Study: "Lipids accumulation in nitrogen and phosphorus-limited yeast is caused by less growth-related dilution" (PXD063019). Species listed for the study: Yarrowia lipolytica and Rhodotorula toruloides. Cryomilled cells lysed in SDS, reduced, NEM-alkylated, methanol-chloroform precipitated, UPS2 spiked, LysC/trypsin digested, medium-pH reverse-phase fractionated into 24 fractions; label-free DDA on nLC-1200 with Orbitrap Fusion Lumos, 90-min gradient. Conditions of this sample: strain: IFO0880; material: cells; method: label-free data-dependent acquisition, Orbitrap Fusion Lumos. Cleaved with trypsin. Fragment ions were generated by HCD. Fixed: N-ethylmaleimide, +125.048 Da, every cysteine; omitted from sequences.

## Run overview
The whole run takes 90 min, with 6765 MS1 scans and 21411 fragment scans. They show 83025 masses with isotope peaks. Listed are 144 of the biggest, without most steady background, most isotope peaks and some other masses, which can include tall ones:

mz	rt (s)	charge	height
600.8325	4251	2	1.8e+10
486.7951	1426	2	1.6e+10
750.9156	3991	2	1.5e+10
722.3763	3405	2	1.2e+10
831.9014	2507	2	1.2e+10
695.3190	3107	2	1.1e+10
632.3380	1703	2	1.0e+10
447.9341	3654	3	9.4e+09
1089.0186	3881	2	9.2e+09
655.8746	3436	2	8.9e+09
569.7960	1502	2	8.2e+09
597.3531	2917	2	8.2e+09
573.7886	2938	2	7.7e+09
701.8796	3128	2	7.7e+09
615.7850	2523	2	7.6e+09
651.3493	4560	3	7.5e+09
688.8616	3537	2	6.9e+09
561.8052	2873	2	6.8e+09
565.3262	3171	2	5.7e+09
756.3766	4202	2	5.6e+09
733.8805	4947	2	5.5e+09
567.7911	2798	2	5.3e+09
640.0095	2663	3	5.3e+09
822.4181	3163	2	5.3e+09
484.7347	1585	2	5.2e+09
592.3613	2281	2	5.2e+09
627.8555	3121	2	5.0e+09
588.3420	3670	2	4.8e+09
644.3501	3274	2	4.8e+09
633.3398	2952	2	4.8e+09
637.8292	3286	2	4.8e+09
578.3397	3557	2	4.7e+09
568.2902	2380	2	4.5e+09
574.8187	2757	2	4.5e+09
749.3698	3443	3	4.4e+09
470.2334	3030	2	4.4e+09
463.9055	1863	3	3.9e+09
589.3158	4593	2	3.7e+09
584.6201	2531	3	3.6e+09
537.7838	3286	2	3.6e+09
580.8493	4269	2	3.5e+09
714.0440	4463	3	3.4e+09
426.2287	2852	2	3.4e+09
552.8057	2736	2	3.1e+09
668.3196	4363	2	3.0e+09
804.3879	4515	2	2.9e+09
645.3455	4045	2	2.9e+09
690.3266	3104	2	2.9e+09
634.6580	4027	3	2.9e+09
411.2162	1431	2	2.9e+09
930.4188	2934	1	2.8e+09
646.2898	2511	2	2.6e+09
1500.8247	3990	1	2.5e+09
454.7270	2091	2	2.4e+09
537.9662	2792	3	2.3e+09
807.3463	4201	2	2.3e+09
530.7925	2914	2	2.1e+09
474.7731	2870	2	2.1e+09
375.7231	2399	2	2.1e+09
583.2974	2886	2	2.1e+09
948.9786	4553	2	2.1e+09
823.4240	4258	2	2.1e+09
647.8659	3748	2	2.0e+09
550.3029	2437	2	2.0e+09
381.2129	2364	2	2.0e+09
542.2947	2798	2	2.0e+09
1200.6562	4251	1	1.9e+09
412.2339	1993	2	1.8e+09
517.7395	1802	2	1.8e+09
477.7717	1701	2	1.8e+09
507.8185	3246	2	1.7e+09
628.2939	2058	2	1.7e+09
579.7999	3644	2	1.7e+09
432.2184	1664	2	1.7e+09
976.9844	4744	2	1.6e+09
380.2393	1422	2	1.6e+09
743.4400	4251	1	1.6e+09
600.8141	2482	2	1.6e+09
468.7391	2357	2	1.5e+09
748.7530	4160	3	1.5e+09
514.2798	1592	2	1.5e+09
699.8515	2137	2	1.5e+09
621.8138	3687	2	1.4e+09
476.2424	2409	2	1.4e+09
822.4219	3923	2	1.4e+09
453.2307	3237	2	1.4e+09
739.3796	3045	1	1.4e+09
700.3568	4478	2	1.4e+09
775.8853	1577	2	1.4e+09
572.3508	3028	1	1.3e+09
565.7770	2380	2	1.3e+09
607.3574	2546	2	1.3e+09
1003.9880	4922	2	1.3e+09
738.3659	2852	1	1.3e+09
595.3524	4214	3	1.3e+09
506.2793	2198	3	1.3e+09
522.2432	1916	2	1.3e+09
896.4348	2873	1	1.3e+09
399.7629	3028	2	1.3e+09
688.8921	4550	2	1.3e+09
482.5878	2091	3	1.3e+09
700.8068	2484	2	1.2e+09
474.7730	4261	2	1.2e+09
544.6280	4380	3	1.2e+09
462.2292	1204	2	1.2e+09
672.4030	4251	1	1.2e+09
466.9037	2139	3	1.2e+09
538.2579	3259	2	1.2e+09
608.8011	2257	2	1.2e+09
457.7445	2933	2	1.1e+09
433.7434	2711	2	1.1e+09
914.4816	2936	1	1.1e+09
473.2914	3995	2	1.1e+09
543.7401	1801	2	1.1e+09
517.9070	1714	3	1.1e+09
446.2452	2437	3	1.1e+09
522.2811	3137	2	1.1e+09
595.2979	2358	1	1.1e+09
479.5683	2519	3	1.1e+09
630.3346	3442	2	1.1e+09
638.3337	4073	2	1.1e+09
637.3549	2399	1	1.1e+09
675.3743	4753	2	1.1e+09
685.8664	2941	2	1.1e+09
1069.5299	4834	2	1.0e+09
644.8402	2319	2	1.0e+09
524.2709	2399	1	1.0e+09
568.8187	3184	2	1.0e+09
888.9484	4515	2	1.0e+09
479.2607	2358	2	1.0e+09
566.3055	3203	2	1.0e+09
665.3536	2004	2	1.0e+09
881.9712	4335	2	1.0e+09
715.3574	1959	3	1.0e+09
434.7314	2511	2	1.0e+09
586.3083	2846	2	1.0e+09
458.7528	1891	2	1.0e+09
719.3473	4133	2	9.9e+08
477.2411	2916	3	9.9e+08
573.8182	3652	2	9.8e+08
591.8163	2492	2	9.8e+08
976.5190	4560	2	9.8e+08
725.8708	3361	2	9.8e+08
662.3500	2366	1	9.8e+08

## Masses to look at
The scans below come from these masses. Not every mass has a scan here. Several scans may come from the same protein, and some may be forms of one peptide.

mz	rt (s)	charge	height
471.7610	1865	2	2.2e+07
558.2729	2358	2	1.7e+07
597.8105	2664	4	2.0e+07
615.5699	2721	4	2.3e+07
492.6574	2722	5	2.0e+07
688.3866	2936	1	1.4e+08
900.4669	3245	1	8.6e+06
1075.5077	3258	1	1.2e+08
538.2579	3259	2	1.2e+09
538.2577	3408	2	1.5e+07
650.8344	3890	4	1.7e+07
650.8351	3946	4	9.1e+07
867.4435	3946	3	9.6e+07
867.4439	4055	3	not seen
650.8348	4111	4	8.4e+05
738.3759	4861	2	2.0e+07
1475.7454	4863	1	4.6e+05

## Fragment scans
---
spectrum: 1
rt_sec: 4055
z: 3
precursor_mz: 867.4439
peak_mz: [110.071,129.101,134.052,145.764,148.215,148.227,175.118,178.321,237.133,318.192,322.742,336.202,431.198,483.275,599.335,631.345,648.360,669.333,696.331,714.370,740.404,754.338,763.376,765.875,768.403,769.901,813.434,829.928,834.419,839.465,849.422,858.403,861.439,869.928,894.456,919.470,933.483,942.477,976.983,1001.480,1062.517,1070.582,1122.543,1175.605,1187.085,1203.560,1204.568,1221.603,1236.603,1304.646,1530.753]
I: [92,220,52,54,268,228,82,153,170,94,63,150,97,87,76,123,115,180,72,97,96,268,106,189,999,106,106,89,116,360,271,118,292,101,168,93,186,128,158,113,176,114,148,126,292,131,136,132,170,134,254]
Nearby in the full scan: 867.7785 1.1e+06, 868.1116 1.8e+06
Leading candidate: KVEELDVEKPEELEAVDAELTSK 99%
Fragment ions: y(6) = 648.36, y(7) = 763.38, y(9) = 933.48, y(10) = 1062.52, y(11) = 1175.61, y(12) = 1304.65, y(14) = 1530.75, y(14)^2 = 765.88, y(15)^2 = 829.93, y(16)^2 = 894.46, y(18)^2 = 1001.48, y(20)^2 = 1122.54, y(21)^2 = 1187.09, y(22)^2 = 1236.60, b(5) = 599.34, b(6) = 714.37, b(7) = 813.43, b(8) = 942.48, b(9) = 1070.58, b(13)^2 = 769.90, b(14)^2 = 834.42, b(15)^2 = 869.93, b(16)^2 = 919.47, b(17)^2 = 976.98, y(1)-18 = 129.10, prec-18^3 = 861.44

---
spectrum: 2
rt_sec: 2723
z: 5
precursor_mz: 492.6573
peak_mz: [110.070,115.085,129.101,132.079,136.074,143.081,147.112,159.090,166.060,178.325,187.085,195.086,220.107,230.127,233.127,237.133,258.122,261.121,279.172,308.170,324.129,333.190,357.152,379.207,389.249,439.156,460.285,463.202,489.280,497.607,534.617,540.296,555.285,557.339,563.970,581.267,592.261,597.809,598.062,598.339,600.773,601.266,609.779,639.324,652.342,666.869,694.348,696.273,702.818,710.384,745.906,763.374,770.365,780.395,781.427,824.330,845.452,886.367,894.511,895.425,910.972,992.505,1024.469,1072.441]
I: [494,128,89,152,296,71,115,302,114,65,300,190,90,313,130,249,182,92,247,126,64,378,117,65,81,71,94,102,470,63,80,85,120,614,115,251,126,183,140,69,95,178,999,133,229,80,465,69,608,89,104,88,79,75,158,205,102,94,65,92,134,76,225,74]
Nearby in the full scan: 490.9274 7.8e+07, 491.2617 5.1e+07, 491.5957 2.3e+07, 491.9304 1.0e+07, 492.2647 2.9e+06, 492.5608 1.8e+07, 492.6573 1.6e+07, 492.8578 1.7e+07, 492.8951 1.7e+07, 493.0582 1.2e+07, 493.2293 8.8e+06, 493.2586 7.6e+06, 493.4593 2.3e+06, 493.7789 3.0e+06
Leading candidate: AAVHPYMAQASHSTLLSHPALTR 99%
Fragment ions: y(3) = 389.25, y(4) = 460.29, y(5) = 557.34, y(5)^2 = 279.17, y(7) = 781.43, y(8) = 894.51, y(11)^2 = 598.34, y(12)^2 = 666.87, y(13)^2 = 710.38, y(14)^2 = 745.91, y(14)^3 = 497.61, y(15)^3 = 540.30, y(16)^2 = 845.45, y(16)^3 = 563.97, y(17)^2 = 910.97, y(18)^2 = 992.51, y(19)^3 = 694.35, b(2) = 143.08, b(4) = 379.21, b(6) = 639.32, b(7) = 770.37, a(2) = 115.09, internal AVH = 308.17, internal PYMA = 463.20, H immonium = 110.07, Y immonium = 136.07

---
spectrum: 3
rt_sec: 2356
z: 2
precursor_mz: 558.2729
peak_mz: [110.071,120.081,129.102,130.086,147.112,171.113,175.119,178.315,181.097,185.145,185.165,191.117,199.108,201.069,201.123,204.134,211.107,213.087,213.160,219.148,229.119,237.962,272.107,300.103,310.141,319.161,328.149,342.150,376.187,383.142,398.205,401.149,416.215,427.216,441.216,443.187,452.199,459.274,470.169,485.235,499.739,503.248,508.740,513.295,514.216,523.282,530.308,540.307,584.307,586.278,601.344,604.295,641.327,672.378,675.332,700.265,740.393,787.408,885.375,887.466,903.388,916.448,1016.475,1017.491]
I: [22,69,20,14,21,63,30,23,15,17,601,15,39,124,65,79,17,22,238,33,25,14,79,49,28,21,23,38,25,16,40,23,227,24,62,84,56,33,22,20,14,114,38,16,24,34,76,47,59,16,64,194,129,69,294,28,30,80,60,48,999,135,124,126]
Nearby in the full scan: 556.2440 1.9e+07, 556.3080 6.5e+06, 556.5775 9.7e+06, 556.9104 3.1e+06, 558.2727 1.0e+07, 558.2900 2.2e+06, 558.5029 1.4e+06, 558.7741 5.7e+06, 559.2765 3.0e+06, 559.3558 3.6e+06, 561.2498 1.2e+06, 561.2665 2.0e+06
Leading candidate: VLCATSPDGK 99%
Fragment ions: y(1) = 147.11, y(2) = 204.13, y(3) = 319.16, y(4) = 416.22, y(5) = 503.25, y(6) = 604.30, y(7) = 675.33, y(8) = 903.39, y(8)^2 = 452.20, y(9) = 1016.48, y(9)^2 = 508.74, b(2) = 213.16, b(3) = 441.22, y(1)-18 = 129.10, y(1)-17 = 130.09, y(4)-18 = 398.21, y(5)-18 = 485.24, y(6)-18 = 586.28, y(8)-18 = 885.38, y(8)-18^2 = 443.19, y(9)-18^2 = 499.74, a(2) = 185.17, internal PD = 213.09, internal CA-28 = 272.11, internal CA = 300.10, internal LC = 342.15, internal CAT = 401.15

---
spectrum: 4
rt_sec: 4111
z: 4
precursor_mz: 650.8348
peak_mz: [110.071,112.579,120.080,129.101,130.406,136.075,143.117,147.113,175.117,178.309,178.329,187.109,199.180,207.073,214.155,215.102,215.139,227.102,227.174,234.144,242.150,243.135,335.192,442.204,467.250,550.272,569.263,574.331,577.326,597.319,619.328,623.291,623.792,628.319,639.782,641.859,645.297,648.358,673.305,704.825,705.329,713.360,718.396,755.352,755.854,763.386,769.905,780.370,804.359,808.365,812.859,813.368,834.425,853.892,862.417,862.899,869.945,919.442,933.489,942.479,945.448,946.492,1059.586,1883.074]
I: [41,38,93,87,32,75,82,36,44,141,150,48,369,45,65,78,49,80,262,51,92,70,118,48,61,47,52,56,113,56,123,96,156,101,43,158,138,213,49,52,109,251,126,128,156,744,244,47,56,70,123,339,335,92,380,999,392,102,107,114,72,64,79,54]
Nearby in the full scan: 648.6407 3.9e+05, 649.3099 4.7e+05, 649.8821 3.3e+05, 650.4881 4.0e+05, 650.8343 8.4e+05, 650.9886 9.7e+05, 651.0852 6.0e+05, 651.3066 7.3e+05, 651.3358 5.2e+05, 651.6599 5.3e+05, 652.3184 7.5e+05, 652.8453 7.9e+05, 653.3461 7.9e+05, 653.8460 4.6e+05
Same neutral mass as scan 1, at another charge. Shared peaks include that scan's b(8), b(13)^2, b(14)^2, b(15)^2, y(6), y(7) and y(9).
Leading candidate: KVEELDVEKPEELEAVDAELTSK 99%
Fragment ions: y(1) = 147.11, y(2) = 234.14, y(3) = 335.19, y(5) = 577.33, y(6) = 648.36, y(7) = 763.39, y(9) = 933.49, y(9)^2 = 467.25, b(8) = 942.48, b(12)^2 = 713.36, b(13)^2 = 769.91, b(14)^2 = 834.43, b(15)^2 = 869.95, y(1)-18 = 129.10

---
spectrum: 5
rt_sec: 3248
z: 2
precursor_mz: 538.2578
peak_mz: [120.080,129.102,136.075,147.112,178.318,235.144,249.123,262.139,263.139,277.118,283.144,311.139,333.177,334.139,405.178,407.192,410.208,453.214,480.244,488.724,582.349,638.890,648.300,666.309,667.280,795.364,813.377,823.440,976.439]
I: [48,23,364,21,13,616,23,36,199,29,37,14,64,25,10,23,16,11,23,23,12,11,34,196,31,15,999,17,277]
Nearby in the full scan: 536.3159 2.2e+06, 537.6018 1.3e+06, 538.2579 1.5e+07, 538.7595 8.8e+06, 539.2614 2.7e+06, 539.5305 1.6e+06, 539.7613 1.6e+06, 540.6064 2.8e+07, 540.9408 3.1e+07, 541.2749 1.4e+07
Leading candidate: VYFEGFADK 99%
Fragment ions: y(1) = 147.11, y(2) = 262.14, y(3) = 333.18, y(4) = 480.24, y(6) = 666.31, y(7) = 813.38, y(7)^2 = 407.19, y(8) = 976.44, y(8)^2 = 488.72, b(2) = 263.14, b(3) = 410.21, y(1)-18 = 129.10, y(6)-18 = 648.30, y(7)-18 = 795.36, a(2) = 235.14, internal FE-28 = 249.12, internal FE = 277.12, internal YF-28 = 283.14, internal YF = 311.14, internal FEG = 334.14, internal EGFA = 405.18, F immonium = 120.08, Y immonium = 136.08

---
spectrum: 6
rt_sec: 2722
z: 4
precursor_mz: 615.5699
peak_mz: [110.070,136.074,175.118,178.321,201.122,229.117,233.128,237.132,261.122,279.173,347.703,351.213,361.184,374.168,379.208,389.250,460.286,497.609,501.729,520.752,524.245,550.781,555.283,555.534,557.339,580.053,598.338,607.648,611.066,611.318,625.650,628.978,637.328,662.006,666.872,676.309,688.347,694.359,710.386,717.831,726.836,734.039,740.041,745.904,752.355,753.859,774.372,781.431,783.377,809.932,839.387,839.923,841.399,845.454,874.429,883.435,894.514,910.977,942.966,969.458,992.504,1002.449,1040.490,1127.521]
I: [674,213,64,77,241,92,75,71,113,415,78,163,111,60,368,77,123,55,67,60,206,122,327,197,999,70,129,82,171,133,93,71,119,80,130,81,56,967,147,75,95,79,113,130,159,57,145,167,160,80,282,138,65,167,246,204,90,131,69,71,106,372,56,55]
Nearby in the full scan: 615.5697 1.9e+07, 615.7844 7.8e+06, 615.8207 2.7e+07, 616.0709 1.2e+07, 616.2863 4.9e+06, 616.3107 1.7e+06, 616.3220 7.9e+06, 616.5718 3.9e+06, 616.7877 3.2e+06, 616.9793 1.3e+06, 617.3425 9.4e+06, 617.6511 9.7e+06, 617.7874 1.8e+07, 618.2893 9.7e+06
The same neutral mass as scan 2, in a different charge state and at about the same time. Shared peaks include that scan's y(12)^2, y(13)^2, y(14)^2, y(14)^3, y(16)^2, y(17)^2, y(18)^2 and y(19)^3.
Leading candidate: AAVHPYMAQASHSTLLSHPALTR 99%
Fragment ions: y(1) = 175.12, y(3) = 389.25, y(4) = 460.29, y(5) = 557.34, y(5)^2 = 279.17, y(6)^2 = 347.70, y(7) = 781.43, y(8) = 894.51, y(11)^2 = 598.34, y(12)^2 = 666.87, y(13)^2 = 710.39, y(14)^2 = 745.90, y(14)^3 = 497.61, y(15)^2 = 809.93, y(16)^2 = 845.45, y(17)^2 = 910.98, y(17)^3 = 607.65, y(18)^2 = 992.50, y(18)^3 = 662.01, y(19)^3 = 694.36, y(20)^3 = 740.04, y(20)^4 = 555.28, y(21)^4 = 580.05, b(4) = 379.21, b(8) = 841.40, b(9) = 969.46, b(10) = 1040.49, b(10)^2 = 520.75, b(11) = 1127.52, b(13)^2 = 676.31, b(14)^2 = 726.84, b(15)^2 = 783.38, b(16)^2 = 839.92, b(17)^2 = 883.44, b(7)-18 = 752.36, b(14)-18^2 = 717.83, b(15)-18^2 = 774.37, b(17)-18^2 = 874.43, b(18)-18^2 = 942.97, a(4) = 351.21, prec-18^4 = 611.07, prec-17^4 = 611.32, internal LS = 201.12, internal PY-28 = 233.13, internal VH = 237.13, internal PY = 261.12, H immonium = 110.07, Y immonium = 136.07, y(20)^4 13C = 555.53

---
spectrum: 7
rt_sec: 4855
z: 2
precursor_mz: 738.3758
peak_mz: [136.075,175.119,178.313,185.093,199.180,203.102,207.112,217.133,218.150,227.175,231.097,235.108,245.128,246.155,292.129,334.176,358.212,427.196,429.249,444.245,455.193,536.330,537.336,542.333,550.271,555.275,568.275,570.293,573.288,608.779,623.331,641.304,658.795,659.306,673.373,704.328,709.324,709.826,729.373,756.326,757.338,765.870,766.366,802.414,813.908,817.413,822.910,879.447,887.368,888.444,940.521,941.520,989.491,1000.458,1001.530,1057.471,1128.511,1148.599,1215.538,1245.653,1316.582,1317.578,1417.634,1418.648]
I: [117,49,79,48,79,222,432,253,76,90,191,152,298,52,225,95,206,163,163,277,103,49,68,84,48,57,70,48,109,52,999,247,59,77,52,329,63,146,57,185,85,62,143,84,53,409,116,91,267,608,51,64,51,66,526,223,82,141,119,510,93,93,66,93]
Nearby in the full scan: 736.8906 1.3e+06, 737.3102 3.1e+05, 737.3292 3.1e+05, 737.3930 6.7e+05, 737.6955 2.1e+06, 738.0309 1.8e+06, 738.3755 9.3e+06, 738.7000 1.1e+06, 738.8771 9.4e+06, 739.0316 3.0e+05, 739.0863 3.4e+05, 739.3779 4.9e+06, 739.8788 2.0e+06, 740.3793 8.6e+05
Leading candidate: TEPFLALMEPEAK 99%
Fragment ions: y(2) = 218.15, y(4) = 444.25, y(5) = 573.29, y(6) = 704.33, y(7) = 817.41, y(8) = 888.44, y(9) = 1001.53, y(10) = 1148.60, y(11) = 1245.65, y(11)^2 = 623.33, b(2) = 231.10, y(5)-18 = 555.28, b(5)-18 = 570.29, a(2) = 203.10, prec-18^2 = 729.37, internal PF-28 = 217.13, internal PF = 245.13, internal PFL = 358.21, internal PFLA = 429.25, internal PFLAL = 542.33, internal PFLALM = 673.37
Likely co-fragmented peptide: SFGYIILTTSAGIMDHEEAR/3 at m/z 737.70, with y(1) = 175.12, b(2) = 235.11, y(2) = 246.16, b(3) = 292.13, b(4) = 455.19, b(5) = 568.28, y(5) = 641.30, y(6) = 756.33, y(7) = 887.37, y(9) = 1057.47, y(10) = 1128.51, y(11) = 1215.54, y(12) = 1316.58, y(13) = 1417.63

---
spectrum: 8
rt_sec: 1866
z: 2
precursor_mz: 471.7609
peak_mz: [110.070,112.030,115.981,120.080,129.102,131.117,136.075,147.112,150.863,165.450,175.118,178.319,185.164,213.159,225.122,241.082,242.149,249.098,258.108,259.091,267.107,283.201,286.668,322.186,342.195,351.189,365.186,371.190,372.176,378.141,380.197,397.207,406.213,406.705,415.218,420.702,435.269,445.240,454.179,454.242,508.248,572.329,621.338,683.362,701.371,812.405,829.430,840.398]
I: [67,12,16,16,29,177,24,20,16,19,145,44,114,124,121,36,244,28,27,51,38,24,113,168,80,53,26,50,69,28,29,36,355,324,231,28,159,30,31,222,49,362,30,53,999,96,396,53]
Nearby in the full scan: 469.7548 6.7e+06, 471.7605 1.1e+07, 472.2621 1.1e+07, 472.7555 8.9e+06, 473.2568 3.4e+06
Leading candidate: IQEHIFR 99%
Fragment ions: y(1) = 175.12, y(2) = 322.19, y(3) = 435.27, y(4) = 572.33, y(4)^2 = 286.67, y(5) = 701.37, y(5)^2 = 351.19, y(6) = 829.43, y(6)^2 = 415.22, b(2) = 242.15, b(3) = 371.19, b(4) = 508.25, b(5) = 621.34, y(5)-18 = 683.36, y(6)-17 = 812.41, y(6)-18^2 = 406.21, y(6)-17^2 = 406.71, b(2)-17 = 225.12, internal EH-18 = 249.10, internal QE = 258.11, internal EH = 267.11, H immonium = 110.07, F immonium = 120.08

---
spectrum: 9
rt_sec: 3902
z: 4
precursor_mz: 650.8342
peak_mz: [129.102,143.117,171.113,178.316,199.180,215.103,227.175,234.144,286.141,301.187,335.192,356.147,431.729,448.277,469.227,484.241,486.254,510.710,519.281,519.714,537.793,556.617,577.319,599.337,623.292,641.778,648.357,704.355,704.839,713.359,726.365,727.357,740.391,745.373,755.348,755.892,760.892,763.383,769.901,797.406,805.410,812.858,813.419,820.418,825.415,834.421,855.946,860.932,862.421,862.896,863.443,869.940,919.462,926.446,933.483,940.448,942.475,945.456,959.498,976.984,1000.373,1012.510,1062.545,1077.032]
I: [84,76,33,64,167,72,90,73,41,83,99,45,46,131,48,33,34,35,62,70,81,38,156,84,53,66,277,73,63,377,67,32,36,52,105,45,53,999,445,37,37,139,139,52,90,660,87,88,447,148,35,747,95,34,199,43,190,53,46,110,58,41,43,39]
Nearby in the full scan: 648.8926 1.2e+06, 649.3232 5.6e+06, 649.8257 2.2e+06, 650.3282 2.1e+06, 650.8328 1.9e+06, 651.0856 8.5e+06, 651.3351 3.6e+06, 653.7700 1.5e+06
Same neutral mass as scan 1, in a different charge state, but 3 min earlier. Shared peaks include that scan's b(13)^2, b(14)^2, b(15)^2, b(16)^2, b(17)^2, y(6), y(7) and y(9).
Leading candidate: KVEELDVEKPEELEAVDAELTSK 99%
Fragment ions: y(2) = 234.14, y(3) = 335.19, y(4) = 448.28, y(5) = 577.32, y(6) = 648.36, y(7) = 763.38, y(8)^2 = 431.73, y(9) = 933.48, y(10) = 1062.55, b(4) = 486.25, b(5) = 599.34, b(8) = 942.48, b(12)^2 = 713.36, b(13)^2 = 769.90, b(14)^2 = 834.42, b(14)^3 = 556.62, b(15)^2 = 869.94, b(16)^2 = 919.46, b(17)^2 = 976.98, b(18)^2 = 1012.51, b(19)^2 = 1077.03, y(1)-18 = 129.10, y(7)-18 = 745.37, b(4)-17 = 469.23, b(12)-18^2 = 704.36, b(12)-17^2 = 704.84, b(13)-18^2 = 760.89, b(14)-18^2 = 825.42, b(15)-18^2 = 860.93, internal AV-28 = 143.12, internal AV = 171.11, internal DV = 215.10, internal AVD = 286.14, internal PEE = 356.15, internal EKPE = 484.24

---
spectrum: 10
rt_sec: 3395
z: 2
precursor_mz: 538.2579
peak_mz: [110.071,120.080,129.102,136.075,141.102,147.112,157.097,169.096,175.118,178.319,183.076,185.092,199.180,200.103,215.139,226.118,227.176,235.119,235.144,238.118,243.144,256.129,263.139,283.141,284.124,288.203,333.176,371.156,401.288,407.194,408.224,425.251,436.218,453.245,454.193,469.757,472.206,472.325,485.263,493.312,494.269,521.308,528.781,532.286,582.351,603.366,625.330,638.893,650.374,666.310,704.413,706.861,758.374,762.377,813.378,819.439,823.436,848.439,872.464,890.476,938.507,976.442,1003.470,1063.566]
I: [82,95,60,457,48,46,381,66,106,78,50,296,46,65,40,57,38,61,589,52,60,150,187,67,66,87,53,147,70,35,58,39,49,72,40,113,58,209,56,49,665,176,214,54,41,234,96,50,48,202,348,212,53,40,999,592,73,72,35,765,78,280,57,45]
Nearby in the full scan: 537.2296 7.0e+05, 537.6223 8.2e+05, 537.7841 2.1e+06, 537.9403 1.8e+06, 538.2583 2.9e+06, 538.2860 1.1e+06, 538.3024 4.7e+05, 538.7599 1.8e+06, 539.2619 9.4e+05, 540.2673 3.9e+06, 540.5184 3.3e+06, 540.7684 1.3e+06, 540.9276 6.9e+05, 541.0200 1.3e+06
The same precursor as scan 5, but 2 min later. The peaks in common include scan 5's b(2), y(1), y(3), y(6), y(7), y(7)^2 and y(8).
Leading candidate: VYFEGFADK 98%
Fragment ions: y(1) = 147.11, y(3) = 333.18, y(6) = 666.31, y(7) = 813.38, y(7)^2 = 407.19, y(8) = 976.44, b(2) = 263.14, y(1)-18 = 129.10, a(2) = 235.14, F immonium = 120.08, Y immonium = 136.08

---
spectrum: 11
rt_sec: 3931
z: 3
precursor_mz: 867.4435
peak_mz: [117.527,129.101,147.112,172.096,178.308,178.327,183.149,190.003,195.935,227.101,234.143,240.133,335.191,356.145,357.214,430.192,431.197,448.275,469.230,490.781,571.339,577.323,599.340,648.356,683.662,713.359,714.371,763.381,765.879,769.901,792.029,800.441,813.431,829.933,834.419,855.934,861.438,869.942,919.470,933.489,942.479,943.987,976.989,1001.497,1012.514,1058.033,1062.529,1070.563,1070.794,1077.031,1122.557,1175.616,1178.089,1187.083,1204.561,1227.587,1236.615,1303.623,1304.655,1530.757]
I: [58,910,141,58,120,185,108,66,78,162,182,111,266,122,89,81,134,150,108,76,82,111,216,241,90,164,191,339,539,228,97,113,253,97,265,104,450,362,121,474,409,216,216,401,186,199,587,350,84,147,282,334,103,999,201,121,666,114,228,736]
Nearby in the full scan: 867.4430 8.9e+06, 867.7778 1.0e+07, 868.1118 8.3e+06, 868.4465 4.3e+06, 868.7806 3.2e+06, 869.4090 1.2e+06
Same neutral mass as scan 9, in a different charge state and at about the same time. The peaks in common include that scan's y(2), y(3), y(4), y(5), y(6), y(7), y(9) and y(10).
Leading candidate: KVEELDVEKPEELEAVDAELTSK 99%
Fragment ions: y(1) = 147.11, y(2) = 234.14, y(3) = 335.19, y(4) = 448.28, y(5) = 577.32, y(6) = 648.36, y(7) = 763.38, y(9) = 933.49, y(10) = 1062.53, y(11) = 1175.62, y(12) = 1304.66, y(14) = 1530.76, y(14)^2 = 765.88, y(15)^2 = 829.93, y(17)^2 = 943.99, y(18)^2 = 1001.50, y(19)^2 = 1058.03, y(20)^2 = 1122.56, y(21)^2 = 1187.08, y(22)^2 = 1236.62, b(3) = 357.21, b(5) = 599.34, b(6) = 714.37, b(7) = 813.43, b(8) = 942.48, b(9) = 1070.56, b(12)^2 = 713.36, b(13)^2 = 769.90, b(14)^2 = 834.42, b(15)^2 = 869.94, b(16)^2 = 919.47, b(17)^2 = 976.99, b(18)^2 = 1012.51, b(19)^2 = 1077.03, y(1)-18 = 129.10, y(21)-18^2 = 1178.09, b(4)-17 = 469.23, prec-18^3 = 861.44, internal PE = 227.10, internal PEE = 356.15

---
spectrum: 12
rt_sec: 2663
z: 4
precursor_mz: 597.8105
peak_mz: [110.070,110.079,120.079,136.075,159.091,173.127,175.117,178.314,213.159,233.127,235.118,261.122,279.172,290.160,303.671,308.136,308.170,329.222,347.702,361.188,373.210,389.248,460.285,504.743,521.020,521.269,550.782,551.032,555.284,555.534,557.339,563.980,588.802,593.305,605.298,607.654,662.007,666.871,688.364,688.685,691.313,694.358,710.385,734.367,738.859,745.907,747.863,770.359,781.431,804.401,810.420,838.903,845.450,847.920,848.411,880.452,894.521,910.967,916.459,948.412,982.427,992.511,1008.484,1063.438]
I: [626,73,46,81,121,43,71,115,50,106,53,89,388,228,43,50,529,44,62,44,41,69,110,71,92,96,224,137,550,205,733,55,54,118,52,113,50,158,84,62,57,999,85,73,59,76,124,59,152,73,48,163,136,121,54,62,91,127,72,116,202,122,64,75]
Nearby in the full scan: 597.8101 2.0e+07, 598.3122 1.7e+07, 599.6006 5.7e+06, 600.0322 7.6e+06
Relative to scan 2, the neutral mass is about 71.04 Da lighter. Shared peaks include that scan's y(12)^2, y(13)^2, y(14)^2, y(16)^2, y(16)^3, y(17)^2, y(18)^2 and y(19)^3. Shifted by that mass: scan 2's b(4) to 308.17 (b(3) here).
Leading candidate: AVHPYMAQASHSTLLSHPALTR 99%
Fragment ions: y(1) = 175.12, y(3) = 389.25, y(4) = 460.29, y(5) = 557.34, y(5)^2 = 279.17, y(6)^2 = 347.70, y(7) = 781.43, y(8) = 894.52, y(12)^2 = 666.87, y(13)^2 = 710.39, y(14)^2 = 745.91, y(16)^2 = 845.45, y(16)^3 = 563.98, y(17)^2 = 910.97, y(17)^3 = 607.65, y(18)^2 = 992.51, y(18)^3 = 662.01, y(19)^3 = 694.36, y(19)^4 = 521.02, y(20)^4 = 555.28, b(3) = 308.17, b(7) = 770.36, b(13)^2 = 691.31, b(14)^2 = 747.86, b(15)^2 = 804.40, b(16)^2 = 847.92, b(17)^2 = 916.46, b(3)-18 = 290.16, b(14)-18^2 = 738.86, b(16)-18^2 = 838.90, prec-18^4 = 593.31, internal PY-28 = 233.13, internal HP = 235.12, internal PY = 261.12, H immonium = 110.07, Y immonium = 136.08, y(19)^4 13C = 521.27, y(20)^4 13C = 555.53

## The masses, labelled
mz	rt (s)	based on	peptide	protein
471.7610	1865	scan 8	IQEHIFR	BY PROTMAP: gi|472587229|gb|EMS24728.1| regulator of G protein signaling [Rhodosporidium toruloides NP11] gi|647401153|emb|CDR47189.1| RHTO0S14e00474g1_1 [Rhodosporidium toruloides] (A0A0K3CAC6)
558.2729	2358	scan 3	VLCATSPDGK	BY PROTMAP: gi|472584903|gb|EMS22478.1| tRNA binding protein [Rhodosporidium toruloides NP11] gi|647400962|emb|CDR46849.1| RHTO0S13e02520g1_1 [Rhodosporidium toruloides] (A0A0K3CS06)
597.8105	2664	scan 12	AVHPYMAQASHSTLLSHPALTR	BY PROTMAP: gi|472584903|gb|EMS22478.1| tRNA binding protein [Rhodosporidium toruloides NP11] gi|647400962|emb|CDR46849.1| RHTO0S13e02520g1_1 [Rhodosporidium toruloides] (A0A0K3CS06)
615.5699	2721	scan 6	AAVHPYMAQASHSTLLSHPALTR	BY PROTMAP: gi|472584903|gb|EMS22478.1| tRNA binding protein [Rhodosporidium toruloides NP11] gi|647400962|emb|CDR46849.1| RHTO0S13e02520g1_1 [Rhodosporidium toruloides] (A0A0K3CS06)
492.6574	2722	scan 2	AAVHPYMAQASHSTLLSHPALTR	BY PROTMAP: gi|472584903|gb|EMS22478.1| tRNA binding protein [Rhodosporidium toruloides NP11] gi|647400962|emb|CDR46849.1| RHTO0S13e02520g1_1 [Rhodosporidium toruloides] (A0A0K3CS06)
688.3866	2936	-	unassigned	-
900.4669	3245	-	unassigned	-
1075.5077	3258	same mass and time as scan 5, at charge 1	VYFEGFADK	BY PROTMAP: gi|472584903|gb|EMS22478.1| tRNA binding protein [Rhodosporidium toruloides NP11] gi|647400962|emb|CDR46849.1| RHTO0S13e02520g1_1 [Rhodosporidium toruloides] (A0A0K3CS06)
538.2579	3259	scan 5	VYFEGFADK	BY PROTMAP: gi|472584903|gb|EMS22478.1| tRNA binding protein [Rhodosporidium toruloides NP11] gi|647400962|emb|CDR46849.1| RHTO0S13e02520g1_1 [Rhodosporidium toruloides] (A0A0K3CS06)
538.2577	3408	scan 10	VYFEGFADK	BY PROTMAP: gi|472584903|gb|EMS22478.1| tRNA binding protein [Rhodosporidium toruloides NP11] gi|647400962|emb|CDR46849.1| RHTO0S13e02520g1_1 [Rhodosporidium toruloides] (A0A0K3CS06)
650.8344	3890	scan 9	KVEELDVEKPEELEAVDAELTSK	BY PROTMAP: gi|472584903|gb|EMS22478.1| tRNA binding protein [Rhodosporidium toruloides NP11] gi|647400962|emb|CDR46849.1| RHTO0S13e02520g1_1 [Rhodosporidium toruloides] (A0A0K3CS06)
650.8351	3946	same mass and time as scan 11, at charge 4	KVEELDVEKPEELEAVDAELTSK	BY PROTMAP: gi|472584903|gb|EMS22478.1| tRNA binding protein [Rhodosporidium toruloides NP11] gi|647400962|emb|CDR46849.1| RHTO0S13e02520g1_1 [Rhodosporidium toruloides] (A0A0K3CS06)
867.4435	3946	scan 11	KVEELDVEKPEELEAVDAELTSK	BY PROTMAP: gi|472584903|gb|EMS22478.1| tRNA binding protein [Rhodosporidium toruloides NP11] gi|647400962|emb|CDR46849.1| RHTO0S13e02520g1_1 [Rhodosporidium toruloides] (A0A0K3CS06)
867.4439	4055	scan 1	KVEELDVEKPEELEAVDAELTSK	BY PROTMAP: gi|472584903|gb|EMS22478.1| tRNA binding protein [Rhodosporidium toruloides NP11] gi|647400962|emb|CDR46849.1| RHTO0S13e02520g1_1 [Rhodosporidium toruloides] (A0A0K3CS06)
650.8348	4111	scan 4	KVEELDVEKPEELEAVDAELTSK	BY PROTMAP: gi|472584903|gb|EMS22478.1| tRNA binding protein [Rhodosporidium toruloides NP11] gi|647400962|emb|CDR46849.1| RHTO0S13e02520g1_1 [Rhodosporidium toruloides] (A0A0K3CS06)
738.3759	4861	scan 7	TEPFLALMEPEAK	BY PROTMAP: gi|472587229|gb|EMS24728.1| regulator of G protein signaling [Rhodosporidium toruloides NP11] gi|647401153|emb|CDR47189.1| RHTO0S14e00474g1_1 [Rhodosporidium toruloides] (A0A0K3CAC6)
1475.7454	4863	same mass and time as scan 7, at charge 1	TEPFLALMEPEAK	BY PROTMAP: gi|472587229|gb|EMS24728.1| regulator of G protein signaling [Rhodosporidium toruloides NP11] gi|647401153|emb|CDR47189.1| RHTO0S14e00474g1_1 [Rhodosporidium toruloides] (A0A0K3CAC6)

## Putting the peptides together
- Scans 1, 2, 3, 4, 5, 6, 9, 10, 11 and 12: 5 peptides of BY PROTMAP: gi|472584903|gb|EMS22478.1| tRNA binding protein [Rhodosporidium toruloides NP11] gi|647400962|emb|CDR46849.1| RHTO0S13e02520g1_1 [Rhodosporidium toruloides] (FGENESH: predicted gene_16.162, A0A0K3CS06). These scans cover residues 85-107, 124-146, 337-346 and 365-373 of its 432 residues.
- Scans 7 and 8: 2 peptides of BY PROTMAP: gi|472587229|gb|EMS24728.1| regulator of G protein signaling [Rhodosporidium toruloides NP11] gi|647401153|emb|CDR47189.1| RHTO0S14e00474g1_1 [Rhodosporidium toruloides] (FGENESH: predicted gene_2.520, A0A0K3CAC6). These scans cover residues 632-638 and 651-663 of its 724 residues.